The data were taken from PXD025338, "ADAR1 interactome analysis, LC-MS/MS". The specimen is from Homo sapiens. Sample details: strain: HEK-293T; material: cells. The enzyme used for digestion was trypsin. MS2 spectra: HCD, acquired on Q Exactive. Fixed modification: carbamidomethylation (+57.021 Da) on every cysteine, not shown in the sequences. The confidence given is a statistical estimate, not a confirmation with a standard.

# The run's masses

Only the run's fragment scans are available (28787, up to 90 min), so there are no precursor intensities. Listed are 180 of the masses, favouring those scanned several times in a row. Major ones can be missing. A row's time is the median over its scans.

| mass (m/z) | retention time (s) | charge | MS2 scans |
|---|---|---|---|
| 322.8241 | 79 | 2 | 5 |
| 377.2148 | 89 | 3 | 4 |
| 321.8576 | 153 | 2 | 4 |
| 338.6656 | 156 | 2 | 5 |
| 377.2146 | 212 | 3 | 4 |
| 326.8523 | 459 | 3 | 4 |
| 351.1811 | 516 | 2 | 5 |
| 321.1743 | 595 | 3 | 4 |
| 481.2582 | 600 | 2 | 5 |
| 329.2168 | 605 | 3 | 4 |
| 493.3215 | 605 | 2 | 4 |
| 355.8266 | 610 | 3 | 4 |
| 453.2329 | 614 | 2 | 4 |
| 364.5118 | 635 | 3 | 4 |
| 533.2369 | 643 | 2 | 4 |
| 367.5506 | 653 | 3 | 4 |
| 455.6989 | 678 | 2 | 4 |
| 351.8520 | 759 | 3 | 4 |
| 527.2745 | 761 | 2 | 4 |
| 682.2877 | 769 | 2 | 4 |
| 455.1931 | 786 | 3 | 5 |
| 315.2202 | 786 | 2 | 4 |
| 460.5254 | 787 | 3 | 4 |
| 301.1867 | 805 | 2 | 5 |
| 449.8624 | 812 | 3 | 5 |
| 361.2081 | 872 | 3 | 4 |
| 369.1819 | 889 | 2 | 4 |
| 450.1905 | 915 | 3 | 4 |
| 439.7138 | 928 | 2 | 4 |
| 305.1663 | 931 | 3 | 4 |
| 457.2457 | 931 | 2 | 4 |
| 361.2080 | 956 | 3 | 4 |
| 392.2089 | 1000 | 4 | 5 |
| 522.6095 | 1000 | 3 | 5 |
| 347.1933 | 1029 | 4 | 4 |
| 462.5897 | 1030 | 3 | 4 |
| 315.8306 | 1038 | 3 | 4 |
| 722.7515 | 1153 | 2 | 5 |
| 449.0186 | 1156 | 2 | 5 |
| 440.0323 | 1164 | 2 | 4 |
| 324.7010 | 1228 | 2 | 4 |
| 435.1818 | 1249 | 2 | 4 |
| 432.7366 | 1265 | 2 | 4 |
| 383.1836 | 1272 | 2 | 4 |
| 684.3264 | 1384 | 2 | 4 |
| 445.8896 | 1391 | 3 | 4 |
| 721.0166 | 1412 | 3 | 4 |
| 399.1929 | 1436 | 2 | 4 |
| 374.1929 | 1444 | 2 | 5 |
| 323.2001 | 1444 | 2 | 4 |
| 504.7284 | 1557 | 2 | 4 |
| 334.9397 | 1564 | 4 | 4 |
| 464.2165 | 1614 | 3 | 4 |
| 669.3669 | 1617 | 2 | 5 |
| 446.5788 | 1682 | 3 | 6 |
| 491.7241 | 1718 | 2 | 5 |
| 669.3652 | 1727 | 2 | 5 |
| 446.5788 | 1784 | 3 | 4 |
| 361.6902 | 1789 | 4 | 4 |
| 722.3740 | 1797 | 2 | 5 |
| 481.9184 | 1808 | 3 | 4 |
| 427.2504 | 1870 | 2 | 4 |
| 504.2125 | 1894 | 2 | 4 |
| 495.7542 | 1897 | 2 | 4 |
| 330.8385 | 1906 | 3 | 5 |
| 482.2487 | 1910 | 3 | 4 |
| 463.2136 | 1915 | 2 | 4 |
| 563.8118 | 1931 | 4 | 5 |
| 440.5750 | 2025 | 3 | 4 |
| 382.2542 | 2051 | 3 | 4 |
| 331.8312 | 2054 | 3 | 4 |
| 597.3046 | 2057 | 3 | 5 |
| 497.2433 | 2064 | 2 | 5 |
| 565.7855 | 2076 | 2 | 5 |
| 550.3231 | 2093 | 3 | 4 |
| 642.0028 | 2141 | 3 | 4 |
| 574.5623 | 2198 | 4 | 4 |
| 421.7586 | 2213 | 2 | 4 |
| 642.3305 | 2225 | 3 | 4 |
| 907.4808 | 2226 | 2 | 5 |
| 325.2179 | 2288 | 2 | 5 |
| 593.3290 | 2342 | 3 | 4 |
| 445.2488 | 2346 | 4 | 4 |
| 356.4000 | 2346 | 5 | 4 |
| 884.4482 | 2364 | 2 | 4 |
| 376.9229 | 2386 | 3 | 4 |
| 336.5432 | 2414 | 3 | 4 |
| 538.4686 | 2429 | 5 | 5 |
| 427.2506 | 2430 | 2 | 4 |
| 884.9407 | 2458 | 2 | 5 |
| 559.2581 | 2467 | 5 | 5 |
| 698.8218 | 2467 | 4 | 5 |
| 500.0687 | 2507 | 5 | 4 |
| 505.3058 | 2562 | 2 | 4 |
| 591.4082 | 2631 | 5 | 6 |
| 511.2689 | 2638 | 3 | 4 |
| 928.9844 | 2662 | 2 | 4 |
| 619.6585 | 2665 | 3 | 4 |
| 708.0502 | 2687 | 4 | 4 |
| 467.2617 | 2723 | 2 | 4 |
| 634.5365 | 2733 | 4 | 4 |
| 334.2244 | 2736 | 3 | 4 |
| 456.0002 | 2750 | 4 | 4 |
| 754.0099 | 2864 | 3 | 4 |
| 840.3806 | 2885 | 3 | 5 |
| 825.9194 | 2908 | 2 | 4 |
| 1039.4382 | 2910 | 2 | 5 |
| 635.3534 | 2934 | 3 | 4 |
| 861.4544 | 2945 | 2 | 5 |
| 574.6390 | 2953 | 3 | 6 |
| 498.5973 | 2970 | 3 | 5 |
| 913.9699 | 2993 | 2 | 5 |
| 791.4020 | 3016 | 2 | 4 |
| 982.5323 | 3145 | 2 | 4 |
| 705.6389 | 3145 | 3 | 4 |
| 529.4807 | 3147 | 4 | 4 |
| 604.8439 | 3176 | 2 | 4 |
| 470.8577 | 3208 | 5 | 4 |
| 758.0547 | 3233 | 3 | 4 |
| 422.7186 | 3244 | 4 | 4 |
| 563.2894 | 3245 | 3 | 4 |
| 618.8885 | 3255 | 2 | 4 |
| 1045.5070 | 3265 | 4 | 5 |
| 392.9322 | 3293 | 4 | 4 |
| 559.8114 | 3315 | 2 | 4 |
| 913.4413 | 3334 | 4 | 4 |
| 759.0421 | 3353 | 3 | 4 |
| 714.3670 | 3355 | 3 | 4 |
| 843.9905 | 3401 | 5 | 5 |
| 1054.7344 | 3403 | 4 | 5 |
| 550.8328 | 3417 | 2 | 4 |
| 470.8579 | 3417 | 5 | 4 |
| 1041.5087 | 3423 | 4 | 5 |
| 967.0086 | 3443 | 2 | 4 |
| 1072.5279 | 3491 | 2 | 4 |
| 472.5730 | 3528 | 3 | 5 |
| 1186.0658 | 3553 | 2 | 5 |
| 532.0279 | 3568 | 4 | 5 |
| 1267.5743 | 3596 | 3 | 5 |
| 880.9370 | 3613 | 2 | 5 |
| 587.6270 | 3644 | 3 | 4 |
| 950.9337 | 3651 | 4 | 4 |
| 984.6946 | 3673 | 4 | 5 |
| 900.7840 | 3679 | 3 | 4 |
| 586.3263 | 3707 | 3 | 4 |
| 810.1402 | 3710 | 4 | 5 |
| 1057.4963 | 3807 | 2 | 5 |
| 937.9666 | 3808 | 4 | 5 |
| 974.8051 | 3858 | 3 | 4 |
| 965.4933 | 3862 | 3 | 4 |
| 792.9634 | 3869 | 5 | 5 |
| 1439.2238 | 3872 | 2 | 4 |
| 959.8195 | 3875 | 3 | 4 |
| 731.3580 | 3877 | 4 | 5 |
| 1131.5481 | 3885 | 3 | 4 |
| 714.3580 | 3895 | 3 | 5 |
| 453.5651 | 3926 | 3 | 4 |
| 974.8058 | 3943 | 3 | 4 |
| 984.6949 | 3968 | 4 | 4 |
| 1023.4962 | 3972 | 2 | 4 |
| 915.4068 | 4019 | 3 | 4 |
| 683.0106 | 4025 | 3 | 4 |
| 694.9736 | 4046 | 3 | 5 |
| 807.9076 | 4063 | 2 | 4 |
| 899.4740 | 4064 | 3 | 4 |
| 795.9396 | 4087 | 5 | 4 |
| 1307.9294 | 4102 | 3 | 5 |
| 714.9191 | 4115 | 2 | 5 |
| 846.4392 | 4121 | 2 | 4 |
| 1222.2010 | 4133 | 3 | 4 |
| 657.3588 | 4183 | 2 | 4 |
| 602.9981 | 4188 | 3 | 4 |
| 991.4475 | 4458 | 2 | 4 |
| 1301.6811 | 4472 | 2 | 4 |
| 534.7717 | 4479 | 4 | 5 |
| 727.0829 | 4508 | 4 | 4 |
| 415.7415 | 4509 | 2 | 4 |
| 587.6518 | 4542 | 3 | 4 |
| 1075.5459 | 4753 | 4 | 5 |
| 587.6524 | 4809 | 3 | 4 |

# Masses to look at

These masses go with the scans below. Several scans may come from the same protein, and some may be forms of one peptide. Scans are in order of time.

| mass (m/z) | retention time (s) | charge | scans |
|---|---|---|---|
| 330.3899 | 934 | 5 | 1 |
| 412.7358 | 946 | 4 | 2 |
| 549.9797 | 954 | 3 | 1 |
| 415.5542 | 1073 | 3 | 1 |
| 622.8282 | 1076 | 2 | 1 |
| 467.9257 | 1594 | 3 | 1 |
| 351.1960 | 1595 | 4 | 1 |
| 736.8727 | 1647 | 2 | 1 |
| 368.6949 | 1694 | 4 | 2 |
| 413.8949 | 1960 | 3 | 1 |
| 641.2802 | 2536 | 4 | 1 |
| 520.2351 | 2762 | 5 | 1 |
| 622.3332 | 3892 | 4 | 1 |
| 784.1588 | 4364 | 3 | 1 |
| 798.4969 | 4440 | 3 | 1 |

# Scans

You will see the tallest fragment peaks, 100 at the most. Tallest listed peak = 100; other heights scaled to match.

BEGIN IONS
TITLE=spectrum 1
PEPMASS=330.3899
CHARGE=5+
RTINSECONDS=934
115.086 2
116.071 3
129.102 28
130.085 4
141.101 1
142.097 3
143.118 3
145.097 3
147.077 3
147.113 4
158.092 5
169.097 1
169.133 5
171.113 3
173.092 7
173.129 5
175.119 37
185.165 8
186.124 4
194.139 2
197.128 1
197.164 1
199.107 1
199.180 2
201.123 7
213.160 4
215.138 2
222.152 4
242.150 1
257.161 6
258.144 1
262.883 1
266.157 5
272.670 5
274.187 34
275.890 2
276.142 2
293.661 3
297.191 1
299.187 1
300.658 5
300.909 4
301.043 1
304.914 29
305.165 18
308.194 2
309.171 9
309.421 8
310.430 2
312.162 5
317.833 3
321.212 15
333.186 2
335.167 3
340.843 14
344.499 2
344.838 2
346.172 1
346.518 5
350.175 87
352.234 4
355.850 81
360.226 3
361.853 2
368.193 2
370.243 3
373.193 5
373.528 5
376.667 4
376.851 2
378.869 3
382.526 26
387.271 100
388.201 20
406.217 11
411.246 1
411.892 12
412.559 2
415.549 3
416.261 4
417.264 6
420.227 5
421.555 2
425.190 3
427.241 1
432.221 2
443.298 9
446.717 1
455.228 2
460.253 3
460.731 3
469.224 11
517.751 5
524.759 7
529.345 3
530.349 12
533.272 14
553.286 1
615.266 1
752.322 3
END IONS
Fragment annotation:
- 175.119: y1
- 274.187: y2
- 387.271: y3
- 194.139: y3^2
- 186.124: b2
- 317.833: b8^3
- 533.272: b9^2
- 355.850: b9^3
- 388.201: b10^3
- 158.092: y1-NH3
- 257.161: y2-NH3
- 370.243: y3-NH3
- 169.097: b2-NH3
- 297.191: b3-NH3
- 266.157: b5-NH3^2
- 346.172: b6-NH3^2
- 524.759: b9-NH3^2
- 752.322: internal PHCSRN
Proposed peptides: {"KGKPHCSRNPVLVR": "99%"}

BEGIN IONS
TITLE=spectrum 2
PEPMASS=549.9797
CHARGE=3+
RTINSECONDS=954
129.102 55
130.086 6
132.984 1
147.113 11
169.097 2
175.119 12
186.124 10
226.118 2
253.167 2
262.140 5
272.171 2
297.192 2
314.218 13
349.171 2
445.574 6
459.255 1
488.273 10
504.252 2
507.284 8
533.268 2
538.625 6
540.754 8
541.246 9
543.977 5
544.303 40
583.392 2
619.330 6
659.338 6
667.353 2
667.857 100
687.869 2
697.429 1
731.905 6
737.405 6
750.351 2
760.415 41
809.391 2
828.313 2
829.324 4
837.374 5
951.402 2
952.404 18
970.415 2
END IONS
Same neutral mass as scan 1, at another charge and at about the same time. Recurring here: scan 1's b2, b9^2 and y1.
Fragment annotation:
- 175.119: y1
- 583.392: y5
- 697.429: y6
- 619.330: y10^2
- 667.857: y11^2
- 445.574: y11^3
- 731.905: y12^2
- 488.273: y12^3
- 760.415: y13^2
- 186.124: b2
- 314.218: b3
- 533.268: b9^2
- 687.869: b12^2
- 737.405: b13^2
- 659.338: y11-NH3^2
- 169.097: b2-NH3
- 297.192: b3-NH3
- 543.977: precursor-H2O^3
- 544.303: precursor-NH3^3
Proposed peptides: {"KGKPHCSRNPVLVR": "99%"}

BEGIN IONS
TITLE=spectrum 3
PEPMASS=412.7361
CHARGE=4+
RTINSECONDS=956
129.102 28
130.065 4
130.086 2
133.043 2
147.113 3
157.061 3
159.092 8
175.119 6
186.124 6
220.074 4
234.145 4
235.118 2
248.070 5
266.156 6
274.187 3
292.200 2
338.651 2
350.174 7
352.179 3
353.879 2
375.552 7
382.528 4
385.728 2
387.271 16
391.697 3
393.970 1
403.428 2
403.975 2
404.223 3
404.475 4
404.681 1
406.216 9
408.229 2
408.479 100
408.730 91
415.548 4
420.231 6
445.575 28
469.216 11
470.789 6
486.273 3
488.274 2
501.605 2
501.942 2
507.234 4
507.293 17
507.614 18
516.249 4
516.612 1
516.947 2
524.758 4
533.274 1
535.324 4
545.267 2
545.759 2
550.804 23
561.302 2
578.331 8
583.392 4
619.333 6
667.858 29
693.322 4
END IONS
Same neutral mass as scan 2, in a different charge state and at about the same time. The peaks in common include scan 2's b2, b9^2, y1, y5, y10^2, y11^2, y11^3 and y12^3.
Fragment annotation:
- 175.119: y1
- 274.187: y2
- 387.271: y3
- 583.392: y5
- 292.200: y5^2
- 470.789: y8^2
- 550.804: y9^2
- 619.333: y10^2
- 667.858: y11^2
- 445.575: y11^3
- 488.274: y12^3
- 186.124: b2
- 533.274: b9^2
- 266.156: b5-NH3^2
- 524.758: b9-NH3^2
- 408.229: precursor-H2O^4
- 408.479: precursor-NH3^4
- 220.074: internal CS-CO
- 235.118: internal PH
- 248.070: internal CS
- 133.043: imm(C(cam))
- 408.730: precursor-NH3^4+i
Proposed peptides: {"KGKPHCSRNPVLVR": "99%"}

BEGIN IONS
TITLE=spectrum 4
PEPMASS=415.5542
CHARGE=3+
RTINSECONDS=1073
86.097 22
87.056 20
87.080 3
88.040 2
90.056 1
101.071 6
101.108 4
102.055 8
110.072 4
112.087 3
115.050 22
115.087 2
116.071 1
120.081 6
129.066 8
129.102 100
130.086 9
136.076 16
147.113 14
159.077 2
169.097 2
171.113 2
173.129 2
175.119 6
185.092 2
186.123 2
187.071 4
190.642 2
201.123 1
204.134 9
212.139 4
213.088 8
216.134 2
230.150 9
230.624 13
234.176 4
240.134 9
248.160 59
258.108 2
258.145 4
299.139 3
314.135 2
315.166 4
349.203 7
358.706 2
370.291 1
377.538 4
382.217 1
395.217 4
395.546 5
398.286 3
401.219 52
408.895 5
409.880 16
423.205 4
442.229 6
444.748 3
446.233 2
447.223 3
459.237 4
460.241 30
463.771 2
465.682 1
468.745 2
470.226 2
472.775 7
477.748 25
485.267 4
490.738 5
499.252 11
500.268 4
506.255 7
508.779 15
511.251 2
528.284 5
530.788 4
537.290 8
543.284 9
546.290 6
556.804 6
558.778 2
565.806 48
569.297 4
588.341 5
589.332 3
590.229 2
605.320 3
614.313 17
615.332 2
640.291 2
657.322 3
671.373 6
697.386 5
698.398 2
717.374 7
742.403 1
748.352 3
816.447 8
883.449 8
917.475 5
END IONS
Fragment annotation:
- 147.113: y1
- 248.160: y2
- 460.241: y4
- 230.624: y4^2
- 588.341: y5
- 717.374: y6
- 816.447: y7
- 472.775: y8^2
- 537.290: y9^2
- 565.806: y10^2
- 377.538: y10^3
- 115.050: b1
- 528.284: b5
- 657.322: b6
- 499.252: b9^2
- 129.102: y1-H2O
- 130.086: y1-NH3
- 230.150: y2-H2O
- 116.071: y2-NH3^2
- 442.229: y4-H2O
- 463.771: y8-H2O^2
- 556.804: y10-H2O^2
- 511.251: b5-NH3
- 640.291: b6-NH3
- 490.738: b9-NH3^2
- 87.056: a1
- 409.880: precursor-NH3^3
- 314.135: internal PDT
- 315.166: internal GEK
- 470.226: internal EKPD
- 88.040: imm(D)
- 101.108: imm(K)
- 102.055: imm(E)
Proposed peptides: {"(carb)-AGEKVEKPDTK": "85%"}

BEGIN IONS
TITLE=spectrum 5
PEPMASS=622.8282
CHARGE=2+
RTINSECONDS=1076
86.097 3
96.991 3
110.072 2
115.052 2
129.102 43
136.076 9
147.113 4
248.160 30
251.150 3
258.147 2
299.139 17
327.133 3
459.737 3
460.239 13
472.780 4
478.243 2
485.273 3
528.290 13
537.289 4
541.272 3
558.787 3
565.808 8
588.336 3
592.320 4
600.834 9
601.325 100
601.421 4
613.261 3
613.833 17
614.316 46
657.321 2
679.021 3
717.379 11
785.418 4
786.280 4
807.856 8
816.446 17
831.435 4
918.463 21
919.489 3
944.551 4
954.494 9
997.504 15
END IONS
The same neutral mass as scan 4, at another charge and at about the same time. The peaks in common include that scan's y2, y4, y5, y6, y7, y8^2, y9^2 and y10^2.
Fragment annotation:
- 147.113: y1
- 248.160: y2
- 460.239: y4
- 588.336: y5
- 717.379: y6
- 816.446: y7
- 944.551: y8
- 472.780: y8^2
- 537.289: y9^2
- 565.808: y10^2
- 115.052: b1
- 657.321: b6
- 785.418: b7
- 997.504: b9
- 129.102: y1-H2O
- 528.290: y9-H2O^2
- 613.833: precursor-H2O^2
- 614.316: precursor-NH3^2
- 258.147: internal EK
Proposed peptides: {"(carb)-AGEKVEKPDTK": "85%"}

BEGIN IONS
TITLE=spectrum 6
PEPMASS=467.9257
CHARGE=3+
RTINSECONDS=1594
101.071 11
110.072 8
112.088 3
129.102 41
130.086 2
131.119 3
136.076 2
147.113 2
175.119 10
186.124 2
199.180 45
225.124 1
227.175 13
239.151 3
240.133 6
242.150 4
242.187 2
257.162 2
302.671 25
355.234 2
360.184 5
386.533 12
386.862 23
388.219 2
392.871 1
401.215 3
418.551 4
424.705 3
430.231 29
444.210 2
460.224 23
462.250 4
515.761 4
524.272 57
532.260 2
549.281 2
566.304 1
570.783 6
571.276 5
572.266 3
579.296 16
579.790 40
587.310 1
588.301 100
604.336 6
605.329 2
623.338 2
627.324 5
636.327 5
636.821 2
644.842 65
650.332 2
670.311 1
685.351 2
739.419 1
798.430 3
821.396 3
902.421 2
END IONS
Fragment annotation:
- 175.119: y1
- 604.336: y4
- 302.671: y4^2
- 360.184: y5^2
- 424.705: y6^2
- 460.224: y7^2
- 524.272: y8^2
- 588.301: y9^2
- 644.842: y10^2
- 430.231: y10^3
- 227.175: b2
- 355.234: b3
- 798.430: b7
- 587.310: y4-NH3
- 902.421: y7-NH3
- 515.761: y8-NH3^2
- 579.296: y9-H2O^2
- 579.790: y9-NH3^2
- 636.327: y10-NH3^2
- 605.329: b10-H2O^2
- 199.180: a2
- 462.250: precursor-NH3^3
- 242.150: internal LQ
- 257.162: internal QK
- 444.210: internal KAED
- 101.071: imm(Q)
- 112.088: imm(R-NH3)
Proposed peptides: {"ILQKAEDLCRR": "99%"}

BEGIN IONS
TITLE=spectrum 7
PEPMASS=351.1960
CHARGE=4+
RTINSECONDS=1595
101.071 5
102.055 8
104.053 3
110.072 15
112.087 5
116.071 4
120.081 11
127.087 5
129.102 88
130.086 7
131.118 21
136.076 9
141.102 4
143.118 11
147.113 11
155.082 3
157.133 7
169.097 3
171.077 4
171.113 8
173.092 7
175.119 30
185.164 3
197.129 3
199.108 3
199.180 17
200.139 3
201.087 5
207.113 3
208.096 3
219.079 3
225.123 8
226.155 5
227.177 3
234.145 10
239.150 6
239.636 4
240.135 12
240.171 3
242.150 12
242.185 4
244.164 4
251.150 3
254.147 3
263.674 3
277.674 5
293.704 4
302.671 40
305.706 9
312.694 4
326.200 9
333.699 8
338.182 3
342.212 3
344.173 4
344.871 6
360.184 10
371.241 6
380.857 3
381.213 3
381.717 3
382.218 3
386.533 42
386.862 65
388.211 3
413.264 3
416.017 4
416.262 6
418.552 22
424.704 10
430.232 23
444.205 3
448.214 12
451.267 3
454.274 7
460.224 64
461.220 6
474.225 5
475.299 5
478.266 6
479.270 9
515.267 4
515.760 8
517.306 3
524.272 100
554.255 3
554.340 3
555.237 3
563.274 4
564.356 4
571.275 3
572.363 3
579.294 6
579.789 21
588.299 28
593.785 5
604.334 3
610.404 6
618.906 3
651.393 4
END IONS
Same neutral mass as scan 6, at another charge and at about the same time. The peaks in common include scan 6's y4, y4^2, y5^2, y6^2, y7^2, y8^2, y9^2 and y10^3.
Fragment annotation:
- 175.119: y1
- 604.334: y4
- 302.671: y4^2
- 360.184: y5^2
- 424.704: y6^2
- 460.224: y7^2
- 524.272: y8^2
- 588.299: y9^2
- 430.232: y10^3
- 227.177: b2
- 474.225: y3-NH3
- 515.267: y8-H2O^2
- 515.760: y8-NH3^2
- 579.294: y9-H2O^2
- 579.789: y9-NH3^2
- 199.180: a2
- 444.205: internal KAED
- 101.071: imm(Q)
- 102.055: imm(E)
- 112.087: imm(R-NH3)
Proposed peptides: {"ILQKAEDLCRR": "99%"}

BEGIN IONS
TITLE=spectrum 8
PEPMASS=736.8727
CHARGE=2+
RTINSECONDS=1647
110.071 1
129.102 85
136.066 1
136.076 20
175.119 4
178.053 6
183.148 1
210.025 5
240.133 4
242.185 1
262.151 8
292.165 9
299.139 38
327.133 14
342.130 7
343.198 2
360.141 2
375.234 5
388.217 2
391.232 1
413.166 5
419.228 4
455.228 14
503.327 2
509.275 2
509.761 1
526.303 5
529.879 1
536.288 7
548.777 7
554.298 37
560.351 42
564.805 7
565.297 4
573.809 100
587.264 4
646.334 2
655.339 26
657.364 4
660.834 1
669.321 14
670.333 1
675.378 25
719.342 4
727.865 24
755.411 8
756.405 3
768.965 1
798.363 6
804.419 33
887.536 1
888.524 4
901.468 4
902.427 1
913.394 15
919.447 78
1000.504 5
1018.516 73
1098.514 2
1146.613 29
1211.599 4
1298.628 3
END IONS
Fragment annotation:
- 175.119: y1
- 262.151: y2
- 375.234: y3
- 503.327: y4
- 560.351: y5
- 675.378: y6
- 804.419: y7
- 919.447: y8
- 1018.516: y9
- 509.761: y9^2
- 1146.613: y10
- 573.809: y10^2
- 655.339: y11^2
- 327.133: b2
- 455.228: b3
- 554.298: b4
- 669.321: b5
- 798.363: b6
- 913.394: b7
- 1098.514: b9
- 1211.599: b10
- 1298.628: b11
- 657.364: y6-H2O
- 902.427: y8-NH3
- 1000.504: y9-H2O
- 564.805: y10-H2O^2
- 565.297: y10-NH3^2
- 646.334: y11-H2O^2
- 536.288: b4-H2O
- 299.139: a2
- 526.303: a4
- 727.865: precursor-H2O^2
- 242.185: internal KI
- 292.165: internal YK
- 343.198: internal KVD
- 391.232: internal YKV
- 136.076: imm(Y)
Proposed peptides: {"YYKVDEN(deam)GKISR": "99%"}

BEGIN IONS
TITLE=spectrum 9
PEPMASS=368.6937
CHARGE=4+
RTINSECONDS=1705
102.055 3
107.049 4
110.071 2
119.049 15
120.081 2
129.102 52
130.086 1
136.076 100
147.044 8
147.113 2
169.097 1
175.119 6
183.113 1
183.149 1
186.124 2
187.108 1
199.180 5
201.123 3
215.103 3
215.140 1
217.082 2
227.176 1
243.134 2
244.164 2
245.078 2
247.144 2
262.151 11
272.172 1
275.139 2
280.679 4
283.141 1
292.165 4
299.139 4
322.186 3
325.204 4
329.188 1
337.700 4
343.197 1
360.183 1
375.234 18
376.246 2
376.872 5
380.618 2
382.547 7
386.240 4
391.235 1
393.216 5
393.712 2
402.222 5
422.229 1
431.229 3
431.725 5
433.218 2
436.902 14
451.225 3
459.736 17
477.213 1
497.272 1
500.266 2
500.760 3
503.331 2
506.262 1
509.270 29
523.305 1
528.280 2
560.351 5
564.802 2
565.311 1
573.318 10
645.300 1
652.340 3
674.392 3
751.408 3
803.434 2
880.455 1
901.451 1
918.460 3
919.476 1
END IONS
Compared with scan 8, the neutral mass is about 0.99 Da lighter. Recurring here: that scan's y1, y2, y3, y4 and y5. Shifted by that mass, divided by the ion's charge: scan 8's y6 to 674.392, y7 to 803.434, y8 to 918.460, y9^2 to 509.270, y10^2 to 573.318.
Fragment annotation:
- 175.119: y1
- 262.151: y2
- 375.234: y3
- 503.331: y4
- 560.351: y5
- 280.679: y5^2
- 674.392: y6
- 337.700: y6^2
- 803.434: y7
- 402.222: y7^2
- 918.460: y8
- 459.736: y8^2
- 509.270: y9^2
- 573.318: y10^2
- 382.547: y10^3
- 436.902: y11^3
- 433.218: b11^3
- 329.188: y6-NH3^2
- 393.216: y7-H2O^2
- 393.712: y7-NH3^2
- 451.225: y8-NH3^2
- 500.266: y9-H2O^2
- 500.760: y9-NH3^2
- 564.802: y10-NH3^2
- 299.139: a2
- 183.113: internal IS-H2O
- 186.124: internal GK
- 187.108: internal VD-CO
- 201.123: internal IS
- 215.103: internal VD
- 217.082: internal DE-CO
- 245.078: internal DE
- 292.165: internal YK
- 343.197: internal KVD
- 386.240: internal GKIS
- 391.235: internal YKV
- 506.262: internal YKVD
- 102.055: imm(E)
- 136.076: imm(Y)
Proposed peptides: {"YYKVDENGKISR": "99%"}

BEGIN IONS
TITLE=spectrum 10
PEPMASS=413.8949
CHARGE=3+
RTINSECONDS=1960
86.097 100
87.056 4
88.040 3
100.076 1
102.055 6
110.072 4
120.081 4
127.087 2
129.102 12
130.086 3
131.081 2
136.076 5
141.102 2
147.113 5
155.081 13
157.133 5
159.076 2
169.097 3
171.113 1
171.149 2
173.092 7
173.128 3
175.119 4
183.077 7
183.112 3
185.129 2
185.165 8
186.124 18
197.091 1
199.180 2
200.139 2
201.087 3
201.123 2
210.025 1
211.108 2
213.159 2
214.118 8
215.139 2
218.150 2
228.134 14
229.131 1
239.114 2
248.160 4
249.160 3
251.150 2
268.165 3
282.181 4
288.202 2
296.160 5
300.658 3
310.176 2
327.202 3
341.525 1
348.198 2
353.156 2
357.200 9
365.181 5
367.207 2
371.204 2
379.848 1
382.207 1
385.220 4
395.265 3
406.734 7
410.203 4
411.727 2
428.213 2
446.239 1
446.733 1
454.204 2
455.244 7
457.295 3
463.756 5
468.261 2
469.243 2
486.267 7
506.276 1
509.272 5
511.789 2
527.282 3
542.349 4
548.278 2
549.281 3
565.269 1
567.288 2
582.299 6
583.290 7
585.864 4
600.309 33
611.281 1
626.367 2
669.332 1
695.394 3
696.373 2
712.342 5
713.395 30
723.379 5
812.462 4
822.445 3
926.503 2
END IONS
Fragment annotation:
- 147.113: y1
- 248.160: y2
- 385.220: y3
- 486.267: y4
- 600.309: y5
- 300.658: y5^2
- 713.395: y6
- 357.200: y6^2
- 812.462: y7
- 406.734: y7^2
- 926.503: y8
- 463.756: y8^2
- 201.087: b2
- 428.213: b4
- 527.282: b5
- 129.102: y1-H2O
- 130.086: y1-NH3
- 367.207: y3-H2O
- 468.261: y4-H2O
- 469.243: y4-NH3
- 582.299: y5-H2O
- 696.373: y6-NH3
- 348.198: y6-H2O^2
- 455.244: y8-NH3^2
- 511.789: y9-NH3^2
- 183.077: b2-H2O
- 296.160: b3-H2O
- 410.203: b4-H2O
- 509.272: b5-H2O
- 102.055: a1
- 173.092: a2
- 157.133: internal AL-CO
- 185.129: internal AL
- 185.165: internal VI-CO
- 186.124: internal NV-CO
- 200.139: internal LN-CO
- 213.159: internal VI
- 214.118: internal NV
- 228.134: internal LN
- 239.114: internal TH
- 327.202: internal LNV
- 353.156: internal NTH
- 454.204: internal NTHT
- 86.097: imm(L/I)
- 87.056: imm(N)
- 110.072: imm(H)
Proposed peptides: {"EALNVINTHTK": "99%"}

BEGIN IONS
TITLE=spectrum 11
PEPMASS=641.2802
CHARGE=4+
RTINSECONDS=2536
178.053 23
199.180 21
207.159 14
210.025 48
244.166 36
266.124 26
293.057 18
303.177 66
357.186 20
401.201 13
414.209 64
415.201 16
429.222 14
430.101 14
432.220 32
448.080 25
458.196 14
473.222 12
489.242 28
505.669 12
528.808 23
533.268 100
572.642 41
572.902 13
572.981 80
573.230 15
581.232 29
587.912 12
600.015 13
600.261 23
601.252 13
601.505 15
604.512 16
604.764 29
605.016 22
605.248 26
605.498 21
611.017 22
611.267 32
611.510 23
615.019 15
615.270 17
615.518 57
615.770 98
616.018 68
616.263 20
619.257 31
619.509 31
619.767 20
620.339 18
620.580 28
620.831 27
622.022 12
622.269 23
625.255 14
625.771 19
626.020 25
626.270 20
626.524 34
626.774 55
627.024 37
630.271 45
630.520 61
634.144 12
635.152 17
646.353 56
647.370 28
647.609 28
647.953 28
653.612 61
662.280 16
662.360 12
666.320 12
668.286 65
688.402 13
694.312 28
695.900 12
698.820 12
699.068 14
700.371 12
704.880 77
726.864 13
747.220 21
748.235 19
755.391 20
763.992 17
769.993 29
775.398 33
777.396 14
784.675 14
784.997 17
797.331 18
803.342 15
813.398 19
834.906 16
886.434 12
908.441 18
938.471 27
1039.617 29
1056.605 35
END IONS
Fragment annotation:
- 303.177: y2
- 432.220: y3
- 533.268: y4
- 646.353: y5
- 775.398: y6
- 726.864: y11^2
- 777.396: y12^2
- 834.906: y13^2
- 908.441: y14^2
- 266.124: b2
- 448.080: b3
- 634.144: b5
- 747.220: b6
- 414.209: y3-H2O
- 473.222: internal EITE
Proposed peptides: {"HQEGEIFDTEKEKYEITEQR with an iron(III) ion in place of three protons (+52.911 Da) (unlocalised)": "90%"}

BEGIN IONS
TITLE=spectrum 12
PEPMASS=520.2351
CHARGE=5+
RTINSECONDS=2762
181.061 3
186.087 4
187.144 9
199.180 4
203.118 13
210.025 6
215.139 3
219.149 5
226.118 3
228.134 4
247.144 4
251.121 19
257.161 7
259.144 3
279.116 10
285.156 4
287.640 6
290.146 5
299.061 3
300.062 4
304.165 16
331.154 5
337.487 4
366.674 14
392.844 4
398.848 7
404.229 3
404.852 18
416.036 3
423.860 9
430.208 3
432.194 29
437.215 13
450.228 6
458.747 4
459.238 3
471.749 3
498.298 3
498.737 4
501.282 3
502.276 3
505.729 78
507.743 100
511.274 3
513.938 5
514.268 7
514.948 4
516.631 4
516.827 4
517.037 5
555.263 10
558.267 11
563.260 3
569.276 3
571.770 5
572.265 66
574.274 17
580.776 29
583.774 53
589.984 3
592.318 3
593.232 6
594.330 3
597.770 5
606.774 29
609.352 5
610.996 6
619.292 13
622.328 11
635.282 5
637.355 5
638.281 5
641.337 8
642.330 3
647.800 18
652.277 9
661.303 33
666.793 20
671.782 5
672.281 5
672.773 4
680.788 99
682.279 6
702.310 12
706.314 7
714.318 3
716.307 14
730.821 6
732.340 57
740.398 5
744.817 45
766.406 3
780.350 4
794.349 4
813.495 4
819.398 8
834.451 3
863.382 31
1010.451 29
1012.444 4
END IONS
Fragment annotation:
- 290.146: y2
- 437.215: y3
- 574.274: y4
- 287.640: y4^2
- 661.303: y5
- 331.154: y5^2
- 732.340: y6
- 366.674: y6^2
- 863.382: y7
- 432.194: y7^2
- 1010.451: y8
- 505.729: y8^2
- 337.487: y8^3
- 555.263: y9^2
- 583.774: y10^2
- 619.292: y11^2
- 647.800: y12^2
- 450.228: b7^2
- 507.743: b8^2
- 572.265: b9^2
- 652.277: b10^2
- 680.788: b11^2
- 716.307: b12^2
- 744.817: b13^2
- 794.349: b14^2
- 1012.444: b18^2
- 498.737: b8-H2O^2
- 563.260: b9-H2O^2
- 671.782: b11-H2O^2
- 672.281: b11-NH3^2
- 516.631: precursor-H2O^5
- 516.827: precursor-NH3^5
- 186.087: internal GAG
- 219.149: internal VF-CO
- 228.134: internal AGV
- 247.144: internal VF
- 251.121: internal FM-CO
- 279.116: internal FM
- 285.156: internal GAGV
- 304.165: internal GVF
Proposed peptides: {"LRRECPSDECGAGVFMASHFDR": "99%"}

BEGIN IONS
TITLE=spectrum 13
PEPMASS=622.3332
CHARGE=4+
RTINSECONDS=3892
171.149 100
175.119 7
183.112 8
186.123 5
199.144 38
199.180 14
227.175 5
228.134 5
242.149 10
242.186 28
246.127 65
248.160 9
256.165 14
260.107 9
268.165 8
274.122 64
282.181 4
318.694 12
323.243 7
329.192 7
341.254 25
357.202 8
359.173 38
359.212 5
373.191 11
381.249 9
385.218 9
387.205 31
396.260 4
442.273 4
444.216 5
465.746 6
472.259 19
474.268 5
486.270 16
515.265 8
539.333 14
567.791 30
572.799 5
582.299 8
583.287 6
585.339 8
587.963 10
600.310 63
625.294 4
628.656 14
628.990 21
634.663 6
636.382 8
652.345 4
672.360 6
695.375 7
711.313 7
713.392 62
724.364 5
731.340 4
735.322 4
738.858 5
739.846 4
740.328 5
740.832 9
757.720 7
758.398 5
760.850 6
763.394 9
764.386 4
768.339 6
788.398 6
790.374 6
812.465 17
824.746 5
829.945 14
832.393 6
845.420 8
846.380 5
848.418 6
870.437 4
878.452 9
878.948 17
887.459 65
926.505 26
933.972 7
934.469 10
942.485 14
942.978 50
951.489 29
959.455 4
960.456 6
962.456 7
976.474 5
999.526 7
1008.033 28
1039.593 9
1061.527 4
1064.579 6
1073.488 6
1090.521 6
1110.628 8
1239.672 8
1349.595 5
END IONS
Against scan 10, this peptide measures about 1246.64 Da heavier. Recurring here: that scan's y2, y3, y4, y5, y6^2, y7 and y8.
Fragment annotation:
- 248.160: y2
- 385.218: y3
- 486.270: y4
- 600.310: y5
- 357.202: y6^2
- 812.465: y7
- 926.505: y8
- 1039.593: y9
- 1110.628: y10
- 1239.672: y11
- 829.945: y15^2
- 951.489: y17^2
- 634.663: y17^3
- 1008.033: y18^2
- 672.360: y18^3
- 1064.579: y19^2
- 763.394: y20^3
- 572.799: y20^4
- 199.144: b2
- 359.173: b3
- 472.259: b4
- 585.339: b5
- 713.392: b6
- 724.364: b13^2
- 887.459: b16^2
- 582.299: y5-H2O
- 583.287: y5-NH3
- 695.375: y6-H2O
- 942.485: y17-H2O^2
- 942.978: y17-NH3^2
- 999.526: y18-NH3^2
- 878.452: b16-H2O^2
- 878.948: b16-NH3^2
- 171.149: a2
- 199.180: internal LI-CO
- 227.175: internal LI
- 228.134: internal LN
- 242.149: internal IQ
- 246.127: internal CL-CO
- 260.107: internal VC
- 274.122: internal CL
- 373.191: internal VCL
- 387.205: internal CLI
- 515.265: internal CLIQ
Proposed peptides: {"VVCLIQN(deam)GSFKEALNVINTHTK": "98%"}

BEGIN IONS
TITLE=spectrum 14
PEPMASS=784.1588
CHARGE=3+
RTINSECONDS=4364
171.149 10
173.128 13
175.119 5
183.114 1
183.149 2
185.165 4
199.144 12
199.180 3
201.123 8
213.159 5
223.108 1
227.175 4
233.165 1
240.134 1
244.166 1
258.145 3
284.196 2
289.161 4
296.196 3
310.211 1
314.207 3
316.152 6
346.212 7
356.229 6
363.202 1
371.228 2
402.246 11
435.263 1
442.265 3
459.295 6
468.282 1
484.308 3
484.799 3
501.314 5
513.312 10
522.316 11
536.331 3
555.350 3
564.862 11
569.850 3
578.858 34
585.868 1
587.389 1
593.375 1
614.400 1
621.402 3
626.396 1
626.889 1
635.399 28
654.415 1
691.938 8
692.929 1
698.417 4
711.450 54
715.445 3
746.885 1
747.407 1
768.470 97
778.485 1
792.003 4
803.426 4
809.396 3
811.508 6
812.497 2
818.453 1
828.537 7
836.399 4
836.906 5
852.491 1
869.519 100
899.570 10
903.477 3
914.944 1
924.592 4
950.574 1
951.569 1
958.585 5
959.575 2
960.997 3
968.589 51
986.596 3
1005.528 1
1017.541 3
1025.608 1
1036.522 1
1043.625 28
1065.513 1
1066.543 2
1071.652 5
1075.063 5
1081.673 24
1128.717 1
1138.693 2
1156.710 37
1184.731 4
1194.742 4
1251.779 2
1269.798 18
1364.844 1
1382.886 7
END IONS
Fragment annotation:
- 175.119: y1
- 289.161: y2
- 402.246: y3
- 501.314: y4
- 614.400: y5
- 711.450: y6
- 356.229: y6^2
- 768.470: y7
- 869.519: y8
- 435.263: y8^2
- 968.589: y9
- 484.799: y9^2
- 1081.673: y10
- 199.144: b2
- 346.212: b3
- 459.295: b4
- 587.389: b5
- 715.445: b6
- 828.537: b7
- 899.570: b8
- 986.596: b9
- 1043.625: b10
- 522.316: b10^2
- 1156.710: b11
- 578.858: b11^2
- 1269.798: b12
- 635.399: b12^2
- 1382.886: b13
- 691.938: b13^2
- 792.003: b15^2
- 852.491: y8-NH3
- 950.574: y9-H2O
- 951.569: y9-NH3
- 698.417: b6-NH3
- 811.508: b7-NH3
- 1025.608: b10-H2O
- 513.312: b10-H2O^2
- 1138.693: b11-H2O
- 569.850: b11-H2O^2
- 1251.779: b12-H2O
- 626.396: b12-H2O^2
- 626.889: b12-NH3^2
- 171.149: a2
- 1128.717: a11
- 778.485: precursor-NH3^3
- 173.128: internal VT-CO
- 183.114: internal VT-H2O
- 185.165: internal LV-CO
- 199.180: internal LL-CO
- 201.123: internal VT
- 213.159: internal LV
- 227.175: internal LL
- 240.134: internal SGL-H2O
- 258.145: internal SGL
- 284.196: internal GLL
- 296.196: internal LVT-H2O
- 310.211: internal PLV
- 314.207: internal LVT
- 371.228: internal SGLL
Proposed peptides: {"VVFLKQLASGLLLVTGPLVLNR": "99%"}

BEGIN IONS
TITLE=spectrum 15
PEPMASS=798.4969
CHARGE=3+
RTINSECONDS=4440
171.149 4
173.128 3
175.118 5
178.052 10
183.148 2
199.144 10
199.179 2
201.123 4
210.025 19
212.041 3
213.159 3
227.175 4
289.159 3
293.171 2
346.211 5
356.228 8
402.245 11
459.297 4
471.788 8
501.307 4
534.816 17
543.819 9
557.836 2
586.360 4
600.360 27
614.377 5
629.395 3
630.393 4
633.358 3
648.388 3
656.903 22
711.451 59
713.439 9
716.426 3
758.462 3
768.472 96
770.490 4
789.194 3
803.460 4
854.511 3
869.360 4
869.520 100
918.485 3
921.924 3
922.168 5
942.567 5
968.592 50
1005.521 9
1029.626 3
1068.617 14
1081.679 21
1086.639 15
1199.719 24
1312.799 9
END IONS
Against scan 14, this peptide measures about 43.01 Da heavier. Shared peaks include scan 14's y3, y4, y6, y6^2, y7, y8, y9 and y10. Shifted by that mass: scan 14's b5 to 630.393, b6 to 758.462, b8 to 942.567, b9 to 1029.626, b10 to 1086.639.
Fragment annotation:
- 175.118: y1
- 289.159: y2
- 402.245: y3
- 501.307: y4
- 711.451: y6
- 356.228: y6^2
- 768.472: y7
- 869.520: y8
- 968.592: y9
- 1081.679: y10
- 199.144: b2
- 346.211: b3
- 459.297: b4
- 630.393: b5
- 758.462: b6
- 942.567: b8
- 471.788: b8^2
- 1029.626: b9
- 1086.639: b10
- 543.819: b10^2
- 1199.719: b11
- 600.360: b11^2
- 1312.799: b12
- 656.903: b12^2
- 713.439: b13^2
- 854.511: b7-NH3
- 1068.617: b10-H2O
- 534.816: b10-H2O^2
- 648.388: b12-NH3^2
- 171.149: a2
- 173.128: internal VT-CO
- 199.179: internal LL-CO
- 201.123: internal VT
- 213.159: internal LV
- 227.175: internal LL
Proposed peptides: {"VVFLK(carb)QLASGLLLVTGPLVLNR": "85%"}

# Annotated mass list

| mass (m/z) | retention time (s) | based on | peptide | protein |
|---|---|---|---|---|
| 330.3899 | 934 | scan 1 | KGKPHCSRNPVLVR | RPL6 |
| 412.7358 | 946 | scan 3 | KGKPHCSRNPVLVR | RPL6 |
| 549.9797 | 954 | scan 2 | KGKPHCSRNPVLVR | RPL6 |
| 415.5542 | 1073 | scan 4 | (carb)-AGEKVEKPDTK | RPL6 |
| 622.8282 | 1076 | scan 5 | (carb)-AGEKVEKPDTK | RPL6 |
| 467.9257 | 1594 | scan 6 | ILQKAEDLCRR | SRP72 |
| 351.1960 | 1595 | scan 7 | ILQKAEDLCRR | SRP72 |
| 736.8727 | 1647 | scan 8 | YYKVDEN(deam)GKISR | RPS27A |
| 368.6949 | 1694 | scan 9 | YYKVDENGKISR | RPS27A |
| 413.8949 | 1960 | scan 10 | EALNVINTHTK | SRP72 |
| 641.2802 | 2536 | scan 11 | HQEGEIFDTEKEKYEITEQR plus an iron(III) ion in place of three protons (+52.911 Da), site not determined | RPL6 |
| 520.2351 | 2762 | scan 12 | LRRECPSDECGAGVFMASHFDR | RPS27A |
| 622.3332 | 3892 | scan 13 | VVCLIQN(deam)GSFKEALNVINTHTK | SRP72 |
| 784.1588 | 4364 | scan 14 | VVFLKQLASGLLLVTGPLVLNR | RPL6 |
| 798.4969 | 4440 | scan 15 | VVFLK(carb)QLASGLLLVTGPLVLNR | RPL6 |

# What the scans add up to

- Scans 1, 2, 3, 4, 5, 11, 14 and 15: 4 peptides of Large ribosomal subunit protein eL6 (RPL6, Q02878). These scans cover residues 2-12, 39-52, 162-183 and 227-246 of its 288 residues.
- Scans 6, 7, 10 and 13: 3 peptides of Signal recognition particle subunit SRP72 (SRP72, O76094). These scans cover residues 52-73 and 198-208 of its 671 residues.
- Scans 8, 9 and 12: 2 peptides of Ubiquitin-ribosomal protein eS31 fusion protein (RPS27A, P62979). These scans cover residues 105-138 of its 156 residues.